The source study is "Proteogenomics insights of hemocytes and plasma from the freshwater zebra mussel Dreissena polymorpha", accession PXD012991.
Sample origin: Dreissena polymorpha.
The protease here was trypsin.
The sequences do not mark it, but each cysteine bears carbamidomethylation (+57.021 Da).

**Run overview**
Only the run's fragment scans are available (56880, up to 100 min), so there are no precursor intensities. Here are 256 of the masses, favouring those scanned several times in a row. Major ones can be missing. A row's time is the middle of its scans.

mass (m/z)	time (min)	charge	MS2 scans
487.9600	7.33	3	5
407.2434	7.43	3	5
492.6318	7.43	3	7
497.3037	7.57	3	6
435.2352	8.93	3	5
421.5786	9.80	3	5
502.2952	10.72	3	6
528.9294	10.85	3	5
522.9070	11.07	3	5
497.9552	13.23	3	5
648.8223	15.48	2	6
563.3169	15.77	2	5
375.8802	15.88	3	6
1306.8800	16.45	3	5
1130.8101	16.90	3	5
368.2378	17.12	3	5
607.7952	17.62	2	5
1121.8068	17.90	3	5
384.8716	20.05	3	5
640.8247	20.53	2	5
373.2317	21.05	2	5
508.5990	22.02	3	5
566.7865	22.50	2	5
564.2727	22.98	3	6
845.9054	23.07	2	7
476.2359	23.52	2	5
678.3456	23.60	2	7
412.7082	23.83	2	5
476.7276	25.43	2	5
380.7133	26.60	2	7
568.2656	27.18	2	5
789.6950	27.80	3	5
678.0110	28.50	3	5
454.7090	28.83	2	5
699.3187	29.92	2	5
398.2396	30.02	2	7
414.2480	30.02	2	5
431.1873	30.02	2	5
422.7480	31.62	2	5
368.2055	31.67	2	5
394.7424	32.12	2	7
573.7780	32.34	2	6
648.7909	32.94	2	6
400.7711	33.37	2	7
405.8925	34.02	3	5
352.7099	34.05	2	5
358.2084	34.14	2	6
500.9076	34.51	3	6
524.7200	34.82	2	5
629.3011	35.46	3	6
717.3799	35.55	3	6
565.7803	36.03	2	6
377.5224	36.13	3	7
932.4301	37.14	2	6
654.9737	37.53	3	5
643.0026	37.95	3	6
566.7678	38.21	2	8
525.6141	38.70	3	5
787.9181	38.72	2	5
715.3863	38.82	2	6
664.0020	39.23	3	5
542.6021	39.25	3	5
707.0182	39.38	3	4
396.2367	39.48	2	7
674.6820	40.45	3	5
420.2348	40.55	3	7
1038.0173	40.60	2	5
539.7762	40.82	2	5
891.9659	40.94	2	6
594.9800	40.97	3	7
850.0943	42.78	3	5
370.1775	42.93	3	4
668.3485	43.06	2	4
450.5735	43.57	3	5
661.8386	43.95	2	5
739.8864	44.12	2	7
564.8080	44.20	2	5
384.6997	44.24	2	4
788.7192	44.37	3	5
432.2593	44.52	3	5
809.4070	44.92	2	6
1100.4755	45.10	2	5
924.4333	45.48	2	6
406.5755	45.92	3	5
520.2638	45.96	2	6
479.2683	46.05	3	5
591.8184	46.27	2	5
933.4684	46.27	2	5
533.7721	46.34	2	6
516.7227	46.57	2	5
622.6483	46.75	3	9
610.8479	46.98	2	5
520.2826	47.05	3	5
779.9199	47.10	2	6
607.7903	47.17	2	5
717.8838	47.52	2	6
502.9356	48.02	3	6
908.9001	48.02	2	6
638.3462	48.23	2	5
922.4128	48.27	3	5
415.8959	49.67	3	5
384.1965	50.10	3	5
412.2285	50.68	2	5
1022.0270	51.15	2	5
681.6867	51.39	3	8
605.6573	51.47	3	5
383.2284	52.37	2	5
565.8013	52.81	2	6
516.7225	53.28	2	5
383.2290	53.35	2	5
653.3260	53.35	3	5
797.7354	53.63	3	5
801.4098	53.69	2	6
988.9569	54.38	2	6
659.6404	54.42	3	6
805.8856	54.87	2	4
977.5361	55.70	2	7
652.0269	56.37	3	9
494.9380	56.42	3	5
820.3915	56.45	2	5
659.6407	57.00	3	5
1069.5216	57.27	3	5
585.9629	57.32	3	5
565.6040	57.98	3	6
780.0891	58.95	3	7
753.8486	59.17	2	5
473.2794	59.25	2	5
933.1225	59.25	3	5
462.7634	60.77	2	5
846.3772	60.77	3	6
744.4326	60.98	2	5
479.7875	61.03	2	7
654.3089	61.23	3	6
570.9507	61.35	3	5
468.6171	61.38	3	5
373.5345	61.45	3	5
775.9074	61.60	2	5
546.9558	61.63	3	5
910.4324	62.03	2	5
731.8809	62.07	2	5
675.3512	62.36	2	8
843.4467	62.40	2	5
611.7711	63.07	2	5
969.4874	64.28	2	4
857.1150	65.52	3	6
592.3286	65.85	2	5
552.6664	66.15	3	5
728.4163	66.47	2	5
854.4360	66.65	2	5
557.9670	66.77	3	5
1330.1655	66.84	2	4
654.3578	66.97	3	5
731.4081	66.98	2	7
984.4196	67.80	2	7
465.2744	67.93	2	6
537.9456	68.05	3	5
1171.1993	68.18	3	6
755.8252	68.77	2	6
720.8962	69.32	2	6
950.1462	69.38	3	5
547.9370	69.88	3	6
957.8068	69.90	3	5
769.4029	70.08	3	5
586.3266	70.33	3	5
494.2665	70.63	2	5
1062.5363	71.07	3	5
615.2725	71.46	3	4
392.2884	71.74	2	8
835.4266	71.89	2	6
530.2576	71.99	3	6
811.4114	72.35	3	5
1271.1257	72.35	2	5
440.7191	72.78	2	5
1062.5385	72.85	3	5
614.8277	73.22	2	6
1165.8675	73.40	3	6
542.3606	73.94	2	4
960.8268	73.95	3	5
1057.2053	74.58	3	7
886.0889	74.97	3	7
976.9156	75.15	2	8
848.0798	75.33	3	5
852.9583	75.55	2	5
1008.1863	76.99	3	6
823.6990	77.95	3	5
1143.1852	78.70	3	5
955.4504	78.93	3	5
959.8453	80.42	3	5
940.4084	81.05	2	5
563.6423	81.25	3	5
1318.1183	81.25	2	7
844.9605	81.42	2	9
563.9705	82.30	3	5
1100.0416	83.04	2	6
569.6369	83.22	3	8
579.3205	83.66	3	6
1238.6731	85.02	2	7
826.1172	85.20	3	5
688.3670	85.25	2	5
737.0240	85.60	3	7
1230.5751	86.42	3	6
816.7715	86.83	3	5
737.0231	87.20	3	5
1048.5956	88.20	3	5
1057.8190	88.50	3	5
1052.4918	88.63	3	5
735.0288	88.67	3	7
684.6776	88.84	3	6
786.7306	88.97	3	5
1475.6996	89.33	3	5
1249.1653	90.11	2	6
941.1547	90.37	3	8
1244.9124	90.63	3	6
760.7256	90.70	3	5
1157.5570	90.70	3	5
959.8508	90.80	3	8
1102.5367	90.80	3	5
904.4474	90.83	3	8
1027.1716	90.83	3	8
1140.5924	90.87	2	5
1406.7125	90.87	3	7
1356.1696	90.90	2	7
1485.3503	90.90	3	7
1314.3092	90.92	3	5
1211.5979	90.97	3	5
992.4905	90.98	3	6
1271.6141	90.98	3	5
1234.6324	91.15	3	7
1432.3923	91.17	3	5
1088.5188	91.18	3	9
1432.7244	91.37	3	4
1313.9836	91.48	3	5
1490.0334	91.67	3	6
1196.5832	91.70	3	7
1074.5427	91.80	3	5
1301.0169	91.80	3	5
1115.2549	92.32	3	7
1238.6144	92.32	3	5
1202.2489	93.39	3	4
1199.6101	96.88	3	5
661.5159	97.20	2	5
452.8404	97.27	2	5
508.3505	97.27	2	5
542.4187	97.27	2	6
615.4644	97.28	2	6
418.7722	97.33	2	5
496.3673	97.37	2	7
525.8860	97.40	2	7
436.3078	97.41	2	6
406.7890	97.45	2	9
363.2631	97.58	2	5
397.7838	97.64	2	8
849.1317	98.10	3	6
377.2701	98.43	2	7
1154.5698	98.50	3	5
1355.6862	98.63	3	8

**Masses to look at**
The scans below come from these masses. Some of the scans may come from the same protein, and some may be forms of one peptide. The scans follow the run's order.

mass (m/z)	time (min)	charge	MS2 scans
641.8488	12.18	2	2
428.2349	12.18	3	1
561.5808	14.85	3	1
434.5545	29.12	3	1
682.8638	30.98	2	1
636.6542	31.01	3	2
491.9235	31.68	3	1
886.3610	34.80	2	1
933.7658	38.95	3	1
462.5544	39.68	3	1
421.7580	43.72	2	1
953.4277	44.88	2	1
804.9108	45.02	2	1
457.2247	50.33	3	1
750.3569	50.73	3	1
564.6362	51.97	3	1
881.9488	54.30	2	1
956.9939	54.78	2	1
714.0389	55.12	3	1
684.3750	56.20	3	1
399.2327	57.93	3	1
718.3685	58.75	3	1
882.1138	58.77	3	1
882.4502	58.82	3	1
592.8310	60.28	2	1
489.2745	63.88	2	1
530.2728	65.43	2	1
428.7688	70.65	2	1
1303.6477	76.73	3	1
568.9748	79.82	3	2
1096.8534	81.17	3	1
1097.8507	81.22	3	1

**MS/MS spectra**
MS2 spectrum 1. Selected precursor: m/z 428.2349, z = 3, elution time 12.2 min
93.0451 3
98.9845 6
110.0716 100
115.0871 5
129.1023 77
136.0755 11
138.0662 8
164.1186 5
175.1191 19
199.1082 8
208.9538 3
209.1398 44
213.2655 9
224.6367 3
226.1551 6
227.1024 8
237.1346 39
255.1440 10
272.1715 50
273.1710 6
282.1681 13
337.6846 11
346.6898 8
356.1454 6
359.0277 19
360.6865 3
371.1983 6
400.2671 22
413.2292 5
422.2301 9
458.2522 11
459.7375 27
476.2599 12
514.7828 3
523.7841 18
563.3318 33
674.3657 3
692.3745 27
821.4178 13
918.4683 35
Ion assignments:
175.1191  y1
272.1715  y2
400.2671  y3
563.3318  y4
282.1681  y4^2
692.3745  y5
346.6898  y5^2
821.4178  y6
918.4683  y7
459.7375  y7^2
523.7841  y8^2
237.1346  b2
360.6865  b6^2
255.1440  y2-NH3
674.3657  y5-H2O
337.6846  y5-H2O^2
514.7828  y8-H2O^2
209.1398  a2
422.2301  precursor-H2O^3
199.1082  int. PE-CO
226.1551  int. KP
227.1024  int. PE
356.1454  int. PEE
110.0716  Imm-H
136.0755  Imm-Y
Hits:
  HVKPEEYKPR (high)

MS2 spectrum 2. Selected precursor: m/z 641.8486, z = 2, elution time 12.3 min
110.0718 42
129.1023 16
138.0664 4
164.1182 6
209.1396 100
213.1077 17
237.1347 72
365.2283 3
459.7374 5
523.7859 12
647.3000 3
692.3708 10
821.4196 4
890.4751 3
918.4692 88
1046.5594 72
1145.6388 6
Same neutral mass as scan 1, at another charge and at about the same time. The peaks in common include that scan's b2, y5, y6, y7, y7^2 and y8^2.
Ion assignments:
692.3708  y5
821.4196  y6
918.4692  y7
459.7374  y7^2
1046.5594  y8
523.7859  y8^2
1145.6388  y9
237.1347  b2
365.2283  b3
209.1396  a2
647.3000  int. PEEYK
110.0718  Imm-H
Hits:
  HVKPEEYKPR (high)

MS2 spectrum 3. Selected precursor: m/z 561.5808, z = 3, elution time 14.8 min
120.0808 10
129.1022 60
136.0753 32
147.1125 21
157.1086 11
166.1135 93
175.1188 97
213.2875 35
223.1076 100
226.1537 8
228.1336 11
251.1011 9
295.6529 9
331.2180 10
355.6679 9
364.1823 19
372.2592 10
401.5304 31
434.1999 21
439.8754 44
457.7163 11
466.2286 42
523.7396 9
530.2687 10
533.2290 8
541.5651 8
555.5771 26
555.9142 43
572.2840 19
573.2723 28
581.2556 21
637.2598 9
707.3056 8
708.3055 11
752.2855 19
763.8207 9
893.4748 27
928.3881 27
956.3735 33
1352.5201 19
Ion assignments:
175.1188  y1
331.2180  y2
166.1135  y2^2
295.6529  y5^2
364.1823  y6^2
466.2286  y8^2
523.7396  y9^2
439.8754  y11^3
251.1011  b2
637.2598  b5
752.2855  b6
956.3735  b8
1352.5201  b12
157.1086  y1-H2O
572.2840  y5-H2O
573.2723  y5-NH3
355.6679  y6-NH3^2
457.7163  y8-NH3^2
708.3055  y12-NH3^2
223.1076  a2
555.5771  precursor-H2O^3
120.0808  Imm-F
136.0753  Imm-Y
555.9142  precursor-H2O^3 iso1
Hits:
  SYDDRDGFHGSDRR (fairly high)

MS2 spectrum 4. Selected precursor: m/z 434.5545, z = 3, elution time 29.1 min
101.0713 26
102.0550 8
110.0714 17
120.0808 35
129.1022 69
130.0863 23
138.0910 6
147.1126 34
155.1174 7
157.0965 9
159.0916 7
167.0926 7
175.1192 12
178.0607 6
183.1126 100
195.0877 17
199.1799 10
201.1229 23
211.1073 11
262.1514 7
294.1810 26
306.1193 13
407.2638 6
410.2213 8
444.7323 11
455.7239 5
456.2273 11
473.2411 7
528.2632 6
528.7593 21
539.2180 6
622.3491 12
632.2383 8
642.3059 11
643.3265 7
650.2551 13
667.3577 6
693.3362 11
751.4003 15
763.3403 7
Ion assignments:
147.1126  y1
294.1810  y2
407.2638  y3
622.3491  y5
751.4003  y6
444.7323  y7^2
473.2411  y8^2
129.1022  y1-H2O
130.0863  y1-NH3
528.2632  y9-H2O^2
528.7593  y9-NH3^2
211.1073  b2-H2O
102.0550  a1
201.1229  a2
101.0713  Imm-Q
110.0714  Imm-H
120.0808  Imm-F
Hits:
  EVQGHESQLFK (high)

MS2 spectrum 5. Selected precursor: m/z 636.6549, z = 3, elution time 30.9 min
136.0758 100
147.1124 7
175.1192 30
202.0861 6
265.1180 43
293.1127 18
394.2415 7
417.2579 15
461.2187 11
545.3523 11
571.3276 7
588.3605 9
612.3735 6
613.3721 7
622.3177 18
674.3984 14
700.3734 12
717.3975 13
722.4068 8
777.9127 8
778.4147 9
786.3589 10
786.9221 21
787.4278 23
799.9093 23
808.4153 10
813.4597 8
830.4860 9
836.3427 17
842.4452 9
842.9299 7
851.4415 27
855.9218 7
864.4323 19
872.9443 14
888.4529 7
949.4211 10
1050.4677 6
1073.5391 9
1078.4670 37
Ion assignments: no ion series assigned
Hits: unidentified

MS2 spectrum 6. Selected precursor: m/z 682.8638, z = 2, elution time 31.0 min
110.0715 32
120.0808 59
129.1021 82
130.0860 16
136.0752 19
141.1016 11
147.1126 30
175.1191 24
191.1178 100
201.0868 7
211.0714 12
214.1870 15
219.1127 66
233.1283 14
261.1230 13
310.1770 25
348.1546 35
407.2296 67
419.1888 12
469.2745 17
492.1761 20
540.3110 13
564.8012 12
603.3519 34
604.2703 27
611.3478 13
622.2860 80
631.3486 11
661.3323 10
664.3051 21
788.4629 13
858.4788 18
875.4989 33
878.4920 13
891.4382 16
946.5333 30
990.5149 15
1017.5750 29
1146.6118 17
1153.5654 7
Ion assignments:
147.1126  y1
310.1770  y2
407.2296  y3
603.3519  y5
788.4629  y7
875.4989  y8
946.5333  y9
1017.5750  y10
1146.6118  y11
219.1127  b2
348.1546  b3
419.1888  b4
129.1021  y1-H2O
130.0860  y1-NH3
858.4788  y8-NH3
564.8012  y11-H2O^2
191.1178  a2
201.0868  int. EA
233.1283  int. PY-CO
261.1230  int. PY
120.0808  Imm-F
136.0752  Imm-Y
Hits:
  AFEAASGKPVPYK (high)

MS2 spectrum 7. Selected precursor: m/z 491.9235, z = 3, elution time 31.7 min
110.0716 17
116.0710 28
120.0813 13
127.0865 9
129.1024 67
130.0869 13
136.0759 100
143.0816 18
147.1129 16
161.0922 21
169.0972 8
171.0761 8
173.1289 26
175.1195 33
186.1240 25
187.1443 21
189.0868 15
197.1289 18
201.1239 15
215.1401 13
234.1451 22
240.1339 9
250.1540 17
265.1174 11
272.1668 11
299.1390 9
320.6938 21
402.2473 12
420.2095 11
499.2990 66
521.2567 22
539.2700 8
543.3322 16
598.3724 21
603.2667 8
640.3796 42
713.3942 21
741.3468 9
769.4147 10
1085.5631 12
Ion assignments:
175.1195  y1
402.2473  y3
499.2990  y4
250.1540  y4^2
598.3724  y5
713.3942  y6
1085.5631  y9
189.0868  b2
171.0761  b2-H2O
161.0922  a2
Hits:
  STTVDEKDVPLNR (high)

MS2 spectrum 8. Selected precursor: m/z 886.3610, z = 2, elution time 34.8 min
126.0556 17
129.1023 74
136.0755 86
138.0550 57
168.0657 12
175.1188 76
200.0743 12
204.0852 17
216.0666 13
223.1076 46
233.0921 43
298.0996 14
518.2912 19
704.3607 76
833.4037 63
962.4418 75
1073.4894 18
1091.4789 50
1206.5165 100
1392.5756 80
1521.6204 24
Ion assignments:
175.1188  y1
518.2912  y4
704.3607  y6
833.4037  y7
962.4418  y8
1091.4789  y9
1206.5165  y10
1392.5756  y12
1521.6204  y13
1073.4894  y9-H2O
233.0921  b2-H2O
223.1076  a2
136.0755  Imm-Y
Hits:
  YSEGEDEEEGETLER (high)

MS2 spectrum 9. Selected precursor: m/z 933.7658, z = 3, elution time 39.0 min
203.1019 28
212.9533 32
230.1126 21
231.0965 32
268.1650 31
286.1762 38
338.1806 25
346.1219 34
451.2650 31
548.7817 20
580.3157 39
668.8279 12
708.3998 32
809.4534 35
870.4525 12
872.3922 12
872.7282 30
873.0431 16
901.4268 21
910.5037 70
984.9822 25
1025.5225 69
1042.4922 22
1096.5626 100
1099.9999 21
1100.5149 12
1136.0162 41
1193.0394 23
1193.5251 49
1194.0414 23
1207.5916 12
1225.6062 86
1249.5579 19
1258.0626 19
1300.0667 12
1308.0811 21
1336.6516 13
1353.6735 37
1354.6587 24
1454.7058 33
Ion assignments:
338.1806  y2
451.2650  y3
580.3157  y4
708.3998  y5
809.4534  y6
910.5037  y7
1025.5225  y8
1096.5626  y9
548.7817  y9^2
1225.6062  y10
1353.6735  y11
1454.7058  y12
984.9822  y16^2
1042.4922  y17^2
1099.9999  y18^2
1193.0394  y20^2
1308.0811  y22^2
872.3922  y22^3
286.1762  b3
1207.5916  y10-H2O
1336.6516  y11-NH3
668.8279  y11-NH3^2
268.1650  b3-H2O
203.1019  int. TT
230.1126  int. QT
231.0965  int. TE
346.1219  int. TED
872.7282  y22^3 iso1
Hits:
  ALTEDADDKEEQTQEADTTKELYR (high)

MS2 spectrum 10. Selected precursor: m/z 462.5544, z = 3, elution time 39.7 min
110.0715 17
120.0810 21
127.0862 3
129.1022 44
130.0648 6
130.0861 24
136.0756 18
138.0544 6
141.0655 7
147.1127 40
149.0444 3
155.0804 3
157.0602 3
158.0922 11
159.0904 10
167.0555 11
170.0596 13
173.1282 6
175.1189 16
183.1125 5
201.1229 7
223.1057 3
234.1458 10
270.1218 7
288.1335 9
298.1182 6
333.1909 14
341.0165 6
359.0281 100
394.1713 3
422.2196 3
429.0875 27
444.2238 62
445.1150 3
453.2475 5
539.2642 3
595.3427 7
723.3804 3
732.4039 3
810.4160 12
Ion assignments:
147.1127  y1
234.1458  y2
595.3427  y5
732.4039  y6
129.1022  y1-H2O
130.0861  y1-NH3
158.0922  a2
110.0715  Imm-H
120.0810  Imm-F
136.0756  Imm-Y
Hits:
  NAM[Oxidation]SYAHTFLSK (fairly high)

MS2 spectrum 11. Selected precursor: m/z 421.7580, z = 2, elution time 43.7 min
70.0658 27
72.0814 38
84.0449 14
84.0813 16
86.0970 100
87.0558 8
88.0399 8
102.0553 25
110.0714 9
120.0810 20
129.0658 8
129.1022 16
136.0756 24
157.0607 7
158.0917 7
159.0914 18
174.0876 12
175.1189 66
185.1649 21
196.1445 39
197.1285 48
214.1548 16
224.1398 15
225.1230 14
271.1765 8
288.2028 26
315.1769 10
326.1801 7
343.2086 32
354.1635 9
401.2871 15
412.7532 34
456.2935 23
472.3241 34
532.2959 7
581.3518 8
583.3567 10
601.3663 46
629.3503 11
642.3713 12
Ion assignments:
175.1189  y1
288.2028  y2
401.2871  y3
601.3663  y5
158.0917  y1-NH3
271.1765  y2-NH3
583.3567  y5-H2O
224.1398  b2-H2O
225.1230  b2-NH3
214.1548  a2
412.7532  precursor-H2O^2
84.0449  Imm-E-H2O
86.0970  Imm-L/I
102.0553  Imm-E
Hits:
  QLAEILR (medium)

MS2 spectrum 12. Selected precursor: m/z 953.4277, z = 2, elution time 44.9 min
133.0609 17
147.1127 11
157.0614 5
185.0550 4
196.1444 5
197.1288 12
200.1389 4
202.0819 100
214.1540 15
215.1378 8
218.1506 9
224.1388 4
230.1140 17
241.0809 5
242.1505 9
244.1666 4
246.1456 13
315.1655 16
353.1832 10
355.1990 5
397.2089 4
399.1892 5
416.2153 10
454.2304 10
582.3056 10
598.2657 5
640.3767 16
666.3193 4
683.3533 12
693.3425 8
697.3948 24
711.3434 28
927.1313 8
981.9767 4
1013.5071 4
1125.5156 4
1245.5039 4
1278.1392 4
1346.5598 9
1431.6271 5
Ion assignments:
133.0609  y1
246.1456  y2
202.0819  b2
315.1655  b3
416.2153  b4
1431.6271  b13
185.0550  b2-NH3
399.1892  b4-NH3
Hits:
  SNITTM[Oxidation]DDTGHLETQIN (fairly high)

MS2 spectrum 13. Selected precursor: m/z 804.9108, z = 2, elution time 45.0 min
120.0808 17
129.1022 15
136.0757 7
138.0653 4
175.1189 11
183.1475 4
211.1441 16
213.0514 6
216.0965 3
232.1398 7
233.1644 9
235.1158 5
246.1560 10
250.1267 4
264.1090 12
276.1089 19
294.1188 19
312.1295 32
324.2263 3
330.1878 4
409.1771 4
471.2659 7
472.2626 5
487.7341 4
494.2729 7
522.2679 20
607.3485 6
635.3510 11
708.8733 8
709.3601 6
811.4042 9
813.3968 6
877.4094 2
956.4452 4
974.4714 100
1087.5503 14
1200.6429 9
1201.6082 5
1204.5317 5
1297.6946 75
Ion assignments:
175.1189  y1
232.1398  y2
877.4094  y8
974.4714  y9
487.7341  y9^2
1087.5503  y10
1200.6429  y11
1297.6946  y12
312.1295  b3
409.1771  b4
522.2679  b5
635.3510  b6
956.4452  y9-H2O
708.8733  y13-H2O^2
709.3601  y13-NH3^2
294.1188  b3-H2O
494.2729  a5
183.1475  int. PL-CO
211.1441  int. PL
324.2263  int. PLI
Hits:
  SSHPLIPVSCVAEGR (high)

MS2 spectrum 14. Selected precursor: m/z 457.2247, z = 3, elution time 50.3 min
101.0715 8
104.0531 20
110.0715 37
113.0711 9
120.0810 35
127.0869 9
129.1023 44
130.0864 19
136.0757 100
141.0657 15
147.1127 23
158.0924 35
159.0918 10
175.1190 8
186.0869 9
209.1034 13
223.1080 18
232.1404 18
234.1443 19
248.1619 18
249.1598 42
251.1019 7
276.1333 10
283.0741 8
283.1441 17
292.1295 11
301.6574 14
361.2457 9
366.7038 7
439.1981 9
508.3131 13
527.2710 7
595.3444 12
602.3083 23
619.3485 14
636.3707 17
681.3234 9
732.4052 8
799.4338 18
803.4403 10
Against scan 10, this peptide measures about 15.99 Da lighter. The peaks in common include scan 10's y1, y2, y5 and y6.
Ion assignments:
147.1127  y1
234.1443  y2
595.3444  y5
732.4052  y6
366.7038  y6^2
803.4403  y7
527.2710  y9^2
186.0869  b2
129.1023  y1-H2O
130.0864  y1-NH3
158.0924  a2
209.1034  int. AH
223.1080  int. SY-CO
251.1019  int. SY
104.0531  Imm-M
110.0715  Imm-H
120.0810  Imm-F
136.0757  Imm-Y
Hits:
  NAMSYAHTFLSK (high)

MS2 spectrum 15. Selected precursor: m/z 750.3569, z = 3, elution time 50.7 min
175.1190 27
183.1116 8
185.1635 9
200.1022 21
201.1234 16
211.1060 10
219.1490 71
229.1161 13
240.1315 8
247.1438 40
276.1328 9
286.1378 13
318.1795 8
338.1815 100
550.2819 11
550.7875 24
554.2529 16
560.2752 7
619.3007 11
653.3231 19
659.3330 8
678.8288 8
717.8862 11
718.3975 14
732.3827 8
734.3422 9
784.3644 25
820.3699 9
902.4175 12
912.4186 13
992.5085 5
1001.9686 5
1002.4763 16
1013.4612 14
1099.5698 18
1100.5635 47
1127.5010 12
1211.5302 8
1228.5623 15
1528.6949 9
Ion assignments:
175.1190  y1
338.1815  y2
554.2529  y4
653.3231  y5
784.3644  y6
912.4186  y7
1013.4612  y8
1127.5010  y9
1228.5623  y10
678.8288  y11^2
1528.6949  y13
902.4175  y15^2
1001.9686  y17^2
247.1438  b2
318.1795  b3
1211.5302  y10-NH3
820.3699  y14-NH3^2
219.1490  a2
183.1116  int. VT-H2O
200.1022  int. AQ
201.1234  int. VT
276.1328  int. QF
Hits:
  FVAQFQGDKTNTQMVTDYR (high)

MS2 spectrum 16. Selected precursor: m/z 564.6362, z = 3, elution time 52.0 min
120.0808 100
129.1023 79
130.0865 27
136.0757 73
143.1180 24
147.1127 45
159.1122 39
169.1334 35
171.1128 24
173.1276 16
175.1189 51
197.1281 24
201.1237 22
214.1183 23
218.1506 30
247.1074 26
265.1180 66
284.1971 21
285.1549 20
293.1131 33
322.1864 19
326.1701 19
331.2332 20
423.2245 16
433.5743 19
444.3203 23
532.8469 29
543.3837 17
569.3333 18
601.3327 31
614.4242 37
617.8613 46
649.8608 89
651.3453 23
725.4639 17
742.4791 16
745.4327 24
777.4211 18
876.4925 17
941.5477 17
Ion assignments:
147.1127  y1
218.1506  y2
331.2332  y3
444.3203  y4
543.3837  y5
614.4242  y6
742.4791  y7
129.1023  y1-H2O
130.0865  y1-NH3
201.1237  y2-NH3
725.4639  y7-NH3
284.1971  int. AVL
120.0808  Imm-F
136.0757  Imm-Y
Hits:
  KMHYNEFQAVLLAK (high)

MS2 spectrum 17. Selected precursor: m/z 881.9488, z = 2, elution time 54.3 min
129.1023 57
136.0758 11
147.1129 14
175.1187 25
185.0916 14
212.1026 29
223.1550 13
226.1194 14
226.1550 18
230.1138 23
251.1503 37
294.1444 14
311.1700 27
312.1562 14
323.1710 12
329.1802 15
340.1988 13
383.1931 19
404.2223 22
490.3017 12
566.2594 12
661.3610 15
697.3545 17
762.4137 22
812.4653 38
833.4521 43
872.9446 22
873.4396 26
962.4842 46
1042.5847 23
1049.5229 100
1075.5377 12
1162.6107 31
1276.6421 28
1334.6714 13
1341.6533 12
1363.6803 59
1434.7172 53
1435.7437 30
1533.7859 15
Ion assignments:
175.1187  y1
404.2223  y4
661.3610  y7
762.4137  y8
833.4521  y9
962.4842  y10
1049.5229  y11
1162.6107  y12
1276.6421  y13
1363.6803  y14
1434.7172  y15
1533.7859  y16
230.1138  b2
329.1802  b3
212.1026  b2-H2O
311.1700  b3-H2O
312.1562  b3-NH3
383.1931  b4-NH3
697.3545  b7-NH3
1341.6533  b14-H2O
872.9446  precursor-H2O^2
873.4396  precursor-NH3^2
Hits:
  QTVASNLSEATSAVSAAR (high)

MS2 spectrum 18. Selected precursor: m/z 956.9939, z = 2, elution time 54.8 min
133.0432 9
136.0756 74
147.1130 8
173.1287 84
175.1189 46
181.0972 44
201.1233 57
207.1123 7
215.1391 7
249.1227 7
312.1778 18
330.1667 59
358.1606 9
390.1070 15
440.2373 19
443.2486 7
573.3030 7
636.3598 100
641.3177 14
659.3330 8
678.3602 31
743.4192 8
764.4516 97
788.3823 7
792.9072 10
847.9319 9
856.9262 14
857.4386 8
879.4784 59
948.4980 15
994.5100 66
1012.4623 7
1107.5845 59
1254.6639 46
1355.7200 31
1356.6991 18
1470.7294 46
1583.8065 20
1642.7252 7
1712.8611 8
Ion assignments:
175.1189  y1
312.1778  y2
440.2373  y3
636.3598  y5
764.4516  y6
879.4784  y7
994.5100  y8
1107.5845  y9
1254.6639  y10
1355.7200  y11
678.3602  y11^2
1470.7294  y12
1583.8065  y13
1712.8611  y14
856.9262  y14^2
201.1233  b2
330.1667  b3
443.2486  b4
659.3330  b6
847.9319  y14-H2O^2
641.3177  b6-H2O
788.3823  b7-H2O
792.9072  b14-NH3^2
173.1287  a2
249.1227  int. TF
358.1606  int. ELD
Hits:
  TVELDTFLDDKPVQHR (high)

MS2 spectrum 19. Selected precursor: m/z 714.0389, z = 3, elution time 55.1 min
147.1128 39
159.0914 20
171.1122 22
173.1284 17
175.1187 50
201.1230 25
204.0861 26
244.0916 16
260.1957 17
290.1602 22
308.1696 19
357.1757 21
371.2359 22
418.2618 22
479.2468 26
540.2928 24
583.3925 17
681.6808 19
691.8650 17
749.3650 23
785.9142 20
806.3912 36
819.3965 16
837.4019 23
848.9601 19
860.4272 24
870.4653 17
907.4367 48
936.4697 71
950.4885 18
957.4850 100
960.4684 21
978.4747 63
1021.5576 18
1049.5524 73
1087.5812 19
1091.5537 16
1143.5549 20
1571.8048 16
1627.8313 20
Ion assignments:
147.1128  y1
260.1957  y2
418.2618  y4
749.3650  y7
806.3912  y8
907.4367  y9
978.4747  y10
1091.5537  y11
540.2928  b5
936.4697  b9
1049.5524  b10
201.1230  y4-NH3^2
960.4684  y10-H2O
1021.5576  a10
Hits:
  VGVFHPNGQLIATGSEDASIK (high)

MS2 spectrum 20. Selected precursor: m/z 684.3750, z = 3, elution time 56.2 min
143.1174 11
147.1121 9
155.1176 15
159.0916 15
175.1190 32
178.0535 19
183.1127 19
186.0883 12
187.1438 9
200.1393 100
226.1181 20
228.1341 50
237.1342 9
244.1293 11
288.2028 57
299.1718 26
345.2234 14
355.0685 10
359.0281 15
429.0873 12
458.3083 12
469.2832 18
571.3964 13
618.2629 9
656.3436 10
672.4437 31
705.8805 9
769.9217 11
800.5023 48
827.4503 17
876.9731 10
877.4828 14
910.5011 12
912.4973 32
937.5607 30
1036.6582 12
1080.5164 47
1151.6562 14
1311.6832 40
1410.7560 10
Ion assignments:
175.1190  y1
288.2028  y2
345.2234  y3
458.3083  y4
571.3964  y5
672.4437  y6
800.5023  y7
937.5607  y8
469.2832  y8^2
1151.6562  y10
1311.6832  y11
656.3436  y11^2
1410.7560  y12
705.8805  y12^2
769.9217  y13^2
827.4503  y14^2
876.9731  y15^2
912.4973  y16^2
228.1341  b2
299.1718  b3
200.1393  a2
237.1342  int. VH
244.1293  int. DK
877.4828  y15^2 iso1
Hits:
  NIAVDKVCDVHQTILGIR (high)

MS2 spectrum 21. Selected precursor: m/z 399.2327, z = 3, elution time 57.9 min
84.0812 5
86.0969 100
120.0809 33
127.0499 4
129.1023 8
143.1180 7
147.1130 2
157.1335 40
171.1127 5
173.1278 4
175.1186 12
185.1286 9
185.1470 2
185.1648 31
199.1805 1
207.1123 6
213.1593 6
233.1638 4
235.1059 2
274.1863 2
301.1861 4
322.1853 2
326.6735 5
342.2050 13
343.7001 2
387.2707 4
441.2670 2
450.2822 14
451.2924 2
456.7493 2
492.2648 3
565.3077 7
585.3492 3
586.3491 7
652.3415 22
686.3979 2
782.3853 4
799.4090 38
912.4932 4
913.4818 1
Ion assignments:
175.1186  y1
322.1853  y2
450.2822  y3
565.3077  y4
652.3415  y5
326.6735  y5^2
799.4090  y6
912.4932  y7
456.7493  y7^2
492.2648  y8^2
213.1593  b2
782.3853  y6-NH3
185.1648  a2
143.1180  int. VA-CO
157.1335  int. AI-CO
171.1127  int. VA
185.1286  int. AI
207.1123  int. FS-CO
235.1059  int. FS
84.0812  Imm-K-NH3
86.0969  Imm-L/I
120.0809  Imm-F
Hits:
  LVAIFSDKFR (high)

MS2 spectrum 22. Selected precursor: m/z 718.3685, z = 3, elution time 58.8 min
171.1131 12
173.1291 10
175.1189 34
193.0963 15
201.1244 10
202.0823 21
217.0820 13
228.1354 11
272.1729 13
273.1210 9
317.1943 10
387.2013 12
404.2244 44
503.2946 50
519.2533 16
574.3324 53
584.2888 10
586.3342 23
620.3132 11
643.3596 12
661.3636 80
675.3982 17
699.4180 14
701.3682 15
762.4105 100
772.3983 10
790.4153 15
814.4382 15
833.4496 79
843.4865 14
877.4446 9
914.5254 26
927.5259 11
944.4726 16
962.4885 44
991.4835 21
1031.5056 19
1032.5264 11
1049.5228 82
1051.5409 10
Relative to scan 17, this peptide measures about 390.20 Da heavier. Recurring here: scan 17's y1, y4, y7, y8, y9, y10 and y11. Shifted by that mass: that scan's b2 to 620.3132 (b5 here).
Ion assignments:
175.1189  y1
317.1943  y3
404.2244  y4
503.2946  y5
574.3324  y6
661.3636  y7
762.4105  y8
833.4496  y9
962.4885  y10
1049.5228  y11
519.2533  b4
620.3132  b5
790.4153  b7
877.4446  b8
991.4835  b9
387.2013  y4-NH3
643.3596  y7-H2O
944.4726  y10-H2O
1031.5056  y11-H2O
701.3682  b6-H2O
772.3983  b7-H2O
171.1131  int. VA
173.1291  int. TV-CO
201.1244  int. TV
202.0823  int. SN
217.0820  int. SE
228.1354  int. NL
273.1210  int. ASN
Hits:
  FDKQTVASNLSEATSAVSAAR (high)

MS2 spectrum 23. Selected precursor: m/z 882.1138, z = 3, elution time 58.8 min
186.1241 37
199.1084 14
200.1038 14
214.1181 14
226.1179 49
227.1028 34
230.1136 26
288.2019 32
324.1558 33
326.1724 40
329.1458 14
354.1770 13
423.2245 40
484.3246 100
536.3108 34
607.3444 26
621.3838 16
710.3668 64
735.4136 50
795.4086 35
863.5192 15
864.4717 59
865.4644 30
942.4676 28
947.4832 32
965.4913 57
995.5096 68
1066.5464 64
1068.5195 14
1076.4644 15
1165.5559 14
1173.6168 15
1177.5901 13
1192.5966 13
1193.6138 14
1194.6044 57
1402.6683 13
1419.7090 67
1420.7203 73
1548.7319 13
Ion assignments:
288.2019  y2
484.3246  y4
621.3838  y5
735.4136  y6
864.4717  y7
995.5096  y8
1066.5464  y9
1194.6044  y10
1419.7090  y12
710.3668  y12^2
1192.5966  y21^2
795.4086  y21^3
1177.5901  y10-NH3
1402.6683  y12-NH3
199.1084  int. TP
200.1038  int. AQ
226.1179  int. PQ
227.1028  int. PE
324.1558  int. PPE
326.1724  int. PEV
329.1458  int. AQE
354.1770  int. PQQ
423.2245  int. PPEV
536.3108  int. PPEVI
607.3444  int. PPEVIA
1420.7203  y12 iso1
Hits:
  SATPPEVIAQETPQQAMENHPVIR selected as M+1 (fairly high)

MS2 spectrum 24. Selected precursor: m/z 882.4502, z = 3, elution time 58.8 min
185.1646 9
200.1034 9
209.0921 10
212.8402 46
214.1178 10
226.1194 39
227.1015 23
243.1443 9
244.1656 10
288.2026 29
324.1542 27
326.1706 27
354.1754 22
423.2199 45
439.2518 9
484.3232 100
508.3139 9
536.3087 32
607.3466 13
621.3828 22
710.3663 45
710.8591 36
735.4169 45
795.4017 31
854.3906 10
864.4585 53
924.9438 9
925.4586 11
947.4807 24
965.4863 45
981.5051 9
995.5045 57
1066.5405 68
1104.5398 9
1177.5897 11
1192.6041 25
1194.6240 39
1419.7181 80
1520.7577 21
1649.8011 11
Ion assignments:
288.2026  y2
484.3232  y4
621.3828  y5
735.4169  y6
864.4585  y7
995.5045  y8
1066.5405  y9
1194.6240  y10
1419.7181  y12
710.3663  y12^2
1520.7577  y13
1649.8011  y14
924.9438  y16^2
981.5051  y17^2
1192.6041  y21^2
795.4017  y21^3
1177.5897  y10-NH3
200.1034  int. AQ
209.0921  int. PE-H2O
226.1194  int. PQ
227.1015  int. PE
324.1542  int. PPE
326.1706  int. PEV
354.1754  int. PQQ
423.2199  int. PPEV
439.2518  int. PEVI
536.3087  int. PPEVI
607.3466  int. PPEVIA
Hits:
  SATPPEVIAQETPQQAMENHPVIR selected as M+2 (high)

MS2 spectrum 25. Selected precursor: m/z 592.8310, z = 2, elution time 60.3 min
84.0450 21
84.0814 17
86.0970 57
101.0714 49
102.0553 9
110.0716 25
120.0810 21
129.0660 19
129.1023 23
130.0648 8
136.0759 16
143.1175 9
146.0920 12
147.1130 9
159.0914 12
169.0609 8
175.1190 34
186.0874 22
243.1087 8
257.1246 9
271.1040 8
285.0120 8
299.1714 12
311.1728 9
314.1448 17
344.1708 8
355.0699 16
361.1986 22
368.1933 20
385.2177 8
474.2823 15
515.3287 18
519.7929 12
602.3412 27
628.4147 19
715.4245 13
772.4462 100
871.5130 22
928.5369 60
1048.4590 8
Ion assignments:
175.1190  y1
361.1986  y2
474.2823  y3
602.3412  y4
715.4245  y5
772.4462  y6
871.5130  y7
928.5369  y8
129.0660  b2
257.1246  b3
314.1448  b4
344.1708  y2-NH3
101.0714  a2
186.0874  int. GQ
243.1087  int. GQG
299.1714  int. GIQ
84.0450  Imm-Q-NH3
86.0970  Imm-L/I
159.0914  Imm-W
Hits:
  AGQGVGIQIWR (high)

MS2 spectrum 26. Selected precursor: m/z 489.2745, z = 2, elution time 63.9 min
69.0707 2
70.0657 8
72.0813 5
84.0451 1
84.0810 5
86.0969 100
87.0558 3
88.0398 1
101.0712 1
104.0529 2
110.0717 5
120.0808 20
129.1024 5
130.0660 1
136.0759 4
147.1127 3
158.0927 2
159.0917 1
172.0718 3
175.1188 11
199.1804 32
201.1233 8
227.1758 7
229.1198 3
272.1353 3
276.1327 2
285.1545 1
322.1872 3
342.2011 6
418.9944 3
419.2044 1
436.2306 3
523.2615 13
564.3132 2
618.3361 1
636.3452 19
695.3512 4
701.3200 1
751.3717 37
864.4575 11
Ion assignments:
175.1188  y1
436.2306  y3
523.2615  y4
636.3452  y5
751.3717  y6
864.4575  y7
227.1758  b2
342.2011  b3
158.0927  y1-NH3
272.1353  y2-NH3
419.2044  y3-NH3
618.3361  y5-H2O
199.1804  a2
201.1233  int. LS
229.1198  int. LD
86.0969  Imm-L/I
87.0558  Imm-N
88.0398  Imm-D
120.0808  Imm-F
Hits:
  ILDLSFNR (fairly high)

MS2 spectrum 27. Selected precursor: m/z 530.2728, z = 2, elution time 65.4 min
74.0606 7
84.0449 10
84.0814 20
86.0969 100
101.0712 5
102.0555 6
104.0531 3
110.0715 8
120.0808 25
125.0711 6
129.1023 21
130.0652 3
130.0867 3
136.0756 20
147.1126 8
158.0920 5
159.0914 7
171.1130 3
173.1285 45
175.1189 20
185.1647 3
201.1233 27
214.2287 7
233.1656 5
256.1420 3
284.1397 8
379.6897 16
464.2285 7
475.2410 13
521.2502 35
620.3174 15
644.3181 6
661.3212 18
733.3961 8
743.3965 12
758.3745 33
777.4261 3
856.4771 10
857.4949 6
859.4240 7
Ion assignments:
175.1189  y1
475.2410  y3
661.3212  y4
758.3745  y5
379.6897  y5^2
859.4240  y6
201.1233  b2
158.0920  y1-NH3
173.1285  a2
256.1420  int. PW-CO
284.1397  int. PW
74.0606  Imm-T
86.0969  Imm-L/I
159.0914  Imm-W
Hits:
  SLTPWWNR (high)
Further peaks fit a co-eluting peptide: KTDIGEVLLVGGMTR, charge 3, m/z 530.30; its peaks: y4 464.2285, y5 521.2502, y6 620.3174, b7 743.3965, b8 856.4771

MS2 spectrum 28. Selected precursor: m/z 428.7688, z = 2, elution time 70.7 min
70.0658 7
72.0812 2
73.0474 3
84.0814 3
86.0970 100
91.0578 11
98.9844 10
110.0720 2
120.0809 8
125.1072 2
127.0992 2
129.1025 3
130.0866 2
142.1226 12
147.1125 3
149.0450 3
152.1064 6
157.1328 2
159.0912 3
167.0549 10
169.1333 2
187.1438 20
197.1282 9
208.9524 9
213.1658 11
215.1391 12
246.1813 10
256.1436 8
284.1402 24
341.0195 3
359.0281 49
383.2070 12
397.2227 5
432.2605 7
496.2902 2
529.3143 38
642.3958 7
Ion assignments:
147.1125  y1
246.1813  y2
432.2605  y3
529.3143  y4
642.3958  y5
215.1391  b2
129.1025  y1-H2O
130.0866  y1-NH3
197.1282  b2-H2O
187.1438  a2
256.1436  int. PW-CO
284.1402  int. PW
383.2070  int. PWV
397.2227  int. LPW
496.2902  int. LPWV
70.0658  Imm-P
72.0812  Imm-V
84.0814  Imm-K-NH3
86.0970  Imm-L/I
159.0912  Imm-W
Hits:
  LTLPWVK (fairly high)

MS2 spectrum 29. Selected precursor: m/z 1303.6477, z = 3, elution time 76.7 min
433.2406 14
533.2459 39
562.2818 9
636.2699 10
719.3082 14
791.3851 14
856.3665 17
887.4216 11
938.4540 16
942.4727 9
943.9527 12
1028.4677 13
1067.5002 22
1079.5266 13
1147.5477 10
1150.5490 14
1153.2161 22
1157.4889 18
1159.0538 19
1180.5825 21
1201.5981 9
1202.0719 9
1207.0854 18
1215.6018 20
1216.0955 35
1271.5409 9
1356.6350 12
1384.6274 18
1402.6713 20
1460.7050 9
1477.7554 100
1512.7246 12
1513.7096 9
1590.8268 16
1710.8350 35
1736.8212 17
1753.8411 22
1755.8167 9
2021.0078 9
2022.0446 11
Ion assignments: no ion series assigned
Hits: unassigned

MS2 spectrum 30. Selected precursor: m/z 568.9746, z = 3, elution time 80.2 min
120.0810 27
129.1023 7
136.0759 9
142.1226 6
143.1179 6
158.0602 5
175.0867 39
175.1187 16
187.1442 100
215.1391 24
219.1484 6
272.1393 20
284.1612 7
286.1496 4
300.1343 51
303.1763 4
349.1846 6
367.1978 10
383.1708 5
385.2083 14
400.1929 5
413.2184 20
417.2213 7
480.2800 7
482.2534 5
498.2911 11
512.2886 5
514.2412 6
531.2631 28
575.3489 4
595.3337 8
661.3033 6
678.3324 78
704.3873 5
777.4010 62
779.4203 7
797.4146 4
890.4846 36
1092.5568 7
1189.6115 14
Ion assignments: no ion series assigned
Hits: none found

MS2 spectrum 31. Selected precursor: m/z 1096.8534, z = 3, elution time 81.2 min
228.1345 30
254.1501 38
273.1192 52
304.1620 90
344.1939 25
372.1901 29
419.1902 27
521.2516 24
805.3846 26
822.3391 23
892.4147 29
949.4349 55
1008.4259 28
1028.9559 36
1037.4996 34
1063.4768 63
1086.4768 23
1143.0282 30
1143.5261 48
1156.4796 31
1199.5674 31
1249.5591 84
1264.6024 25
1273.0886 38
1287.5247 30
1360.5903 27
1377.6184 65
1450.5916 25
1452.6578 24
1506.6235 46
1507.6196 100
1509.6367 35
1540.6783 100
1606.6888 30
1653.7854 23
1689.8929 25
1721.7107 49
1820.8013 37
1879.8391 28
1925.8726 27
Ion assignments:
304.1620  y2
419.1902  y3
805.3846  y7
892.4147  y8
949.4349  y9
1063.4768  y10
1249.5591  y11
1377.6184  y12
1540.6783  y13
1653.7854  y14
1925.8726  y17
1028.9559  y18^2
1086.4768  y19^2
1143.0282  y20^2
1199.5674  y21^2
1273.0886  y22^2
1360.5903  y12-NH3
254.1501  b3-H2O
228.1345  int. LN
273.1192  int. GNT
372.1901  int. LNSG
1143.5261  y20^2 iso1
Hits:
  ASLNSGDVFILDMGNTIYQWNGSGSNKDER (fairly high)

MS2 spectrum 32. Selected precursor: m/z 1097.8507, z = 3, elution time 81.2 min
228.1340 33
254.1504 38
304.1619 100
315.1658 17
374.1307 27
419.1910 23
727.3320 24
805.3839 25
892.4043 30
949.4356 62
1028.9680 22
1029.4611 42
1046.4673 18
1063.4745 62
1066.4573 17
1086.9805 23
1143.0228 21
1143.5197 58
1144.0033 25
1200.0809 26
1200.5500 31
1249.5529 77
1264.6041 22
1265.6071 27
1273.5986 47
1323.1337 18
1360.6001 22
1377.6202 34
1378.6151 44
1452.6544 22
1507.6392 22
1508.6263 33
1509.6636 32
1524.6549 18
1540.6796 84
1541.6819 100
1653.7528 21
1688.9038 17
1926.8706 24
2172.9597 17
Ion assignments:
304.1619  y2
419.1910  y3
805.3839  y7
892.4043  y8
949.4356  y9
1063.4745  y10
1249.5529  y11
1377.6202  y12
1540.6796  y13
1653.7528  y14
1926.8706  y17
1029.4611  y18^2
2172.9597  y19
1086.9805  y19^2
1143.5197  y20^2
1273.5986  y22^2
1323.1337  y23^2
1452.6544  y26^2
1509.6636  y27^2
1046.4673  y10-NH3
1360.6001  y12-NH3
1264.6041  y22-H2O^2
254.1504  b3-H2O
727.3320  b8-NH3
228.1340  int. LN
315.1658  int. SLN
374.1307  int. NSGD
1378.6151  y12 iso1
1541.6819  y13 iso1
Hits:
  ASLNSGDVFILDMGN[Deamidated]TIYQWNGSGSNKDER selected as M+2 (fairly high)

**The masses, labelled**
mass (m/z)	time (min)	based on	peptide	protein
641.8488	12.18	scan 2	HVKPEEYKPR	Actin-modulator (A0A9D4JQT0)
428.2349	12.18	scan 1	HVKPEEYKPR	Actin-modulator (A0A9D4JQT0)
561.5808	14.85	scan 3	SYDDRDGFHGSDRR	Uncharacterized protein (A0A9D4DD59)
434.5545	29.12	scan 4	EVQGHESQLFK	Actin-modulator (A0A9D4JQT0)
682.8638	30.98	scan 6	AFEAASGKPVPYK	UDP-glucose 4-epimerase (A0A9D3Y9L2)
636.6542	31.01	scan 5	unknown	-
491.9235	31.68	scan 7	STTVDEKDVPLNR	Succinate--hydroxymethylglutarate CoA-transferase (A0A9D4QVN3)
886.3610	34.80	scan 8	YSEGEDEEEGETLER	Protein phosphatase inhibitor 2 (A0A9D4MY01)
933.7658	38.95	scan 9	ALTEDADDKEEQTQEADTTKELYR	Actin-modulator (A0A9D4JQT0)
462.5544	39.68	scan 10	NAM[Oxidation]SYAHTFLSK	Actin-modulator (A0A9D4JQT0)
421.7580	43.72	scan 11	QLAEILR (uncertain)	-
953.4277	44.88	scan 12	SNITTM[Oxidation]DDTGHLETQIN	Protein phosphatase inhibitor 2 (A0A9D4MY01)
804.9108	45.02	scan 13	SSHPLIPVSCVAEGR	Actin-modulator (A0A9D4JQT0)
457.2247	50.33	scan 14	NAMSYAHTFLSK	Actin-modulator (A0A9D4JQT0)
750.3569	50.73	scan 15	FVAQFQGDKTNTQMVTDYR	Uncharacterized protein (A0A9D4BIQ5)
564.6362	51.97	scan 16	KMHYNEFQAVLLAK	Protein phosphatase inhibitor 2 (A0A9D4MY01)
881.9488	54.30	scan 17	QTVASNLSEATSAVSAAR	F-ATPase delta subunit (A0A9D4CUV5)
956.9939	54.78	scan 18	TVELDTFLDDKPVQHR	Actin-modulator (A0A9D4JQT0)
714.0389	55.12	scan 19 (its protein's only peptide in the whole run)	VGVFHPNGQLIATGSEDASIK	Cleavage stimulation factor 50 kDa subunit (A0A9D4ENV2) (rests on one peptide)
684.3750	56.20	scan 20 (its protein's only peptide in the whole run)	NIAVDKVCDVHQTILGIR	C-Maf-inducing protein (A0A9D4EFC2) (rests on one peptide)
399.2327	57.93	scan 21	LVAIFSDKFR	Succinate--hydroxymethylglutarate CoA-transferase (A0A9D4QVN3)
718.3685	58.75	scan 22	FDKQTVASNLSEATSAVSAAR	F-ATPase delta subunit (A0A9D4CUV5)
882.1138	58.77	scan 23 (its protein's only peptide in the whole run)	SATPPEVIAQETPQQAMENHPVIR selected as M+1	Cleavage stimulation factor 50 kDa subunit (A0A9D4ENV2) (rests on one peptide)
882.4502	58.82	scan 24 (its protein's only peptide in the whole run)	SATPPEVIAQETPQQAMENHPVIR selected as M+2	Cleavage stimulation factor 50 kDa subunit (A0A9D4ENV2) (rests on one peptide)
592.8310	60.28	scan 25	AGQGVGIQIWR	Actin-modulator (A0A9D4JQT0)
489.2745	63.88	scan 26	ILDLSFNR	Protein phosphatase 1 regulatory subunit 7 (A0A9D4GMN7)
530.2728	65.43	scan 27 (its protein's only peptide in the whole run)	SLTPWWNR	Acyl-coenzyme A oxidase (A0A9D4DHL7) (rests on one peptide)
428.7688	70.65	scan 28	LTLPWVK	Protein phosphatase 1 regulatory subunit 7 (A0A9D4GMN7)
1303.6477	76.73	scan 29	unknown	-
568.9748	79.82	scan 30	unknown	-
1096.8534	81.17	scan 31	ASLNSGDVFILDMGNTIYQWNGSGSNKDER	Actin-modulator (A0A9D4JQT0)
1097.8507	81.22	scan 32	ASLNSGDVFILDMGN[Deamidated]TIYQWNGSGSNKDER selected as M+2	Actin-modulator (A0A9D4JQT0)

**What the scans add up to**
- Scans 1, 2, 4, 9, 10, 13, 14, 18, 25, 31 and 32: 8 peptides of Actin-modulator (DPMN_118095, A0A9D4JQT0). These scans cover residues 42-52, 113-139, 158-167, 188-217, 254-277 and 329-355 of its 367 residues.
- Scans 7 and 21: 2 peptides of Succinate--hydroxymethylglutarate CoA-transferase (DPMN_117418, A0A9D4QVN3). These scans cover residues 41-53 and 332-341 of its 443 residues.
- Scans 8, 12 and 16: 3 peptides of Protein phosphatase inhibitor 2 (DPMN_008007, A0A9D4MY01). These scans cover residues 64-78, 140-153 and 221-237 of its 237 residues.
- Scans 17 and 22: 2 peptides of F-ATPase delta subunit (DPMN_057212, A0A9D4CUV5). These scans cover residues 126-146 of its 173 residues.
- Scans 19, 23 and 24: 2 peptides of Cleavage stimulation factor 50 kDa subunit (DPMN_159222, A0A9D4ENV2). These scans cover residues 108-128 and 139-162 of its 426 residues.
- Scans 26 and 28: 2 peptides of Protein phosphatase 1 regulatory subunit 7 (DPMN_119991, A0A9D4GMN7). These scans cover residues 114-121 and 321-327 of its 335 residues.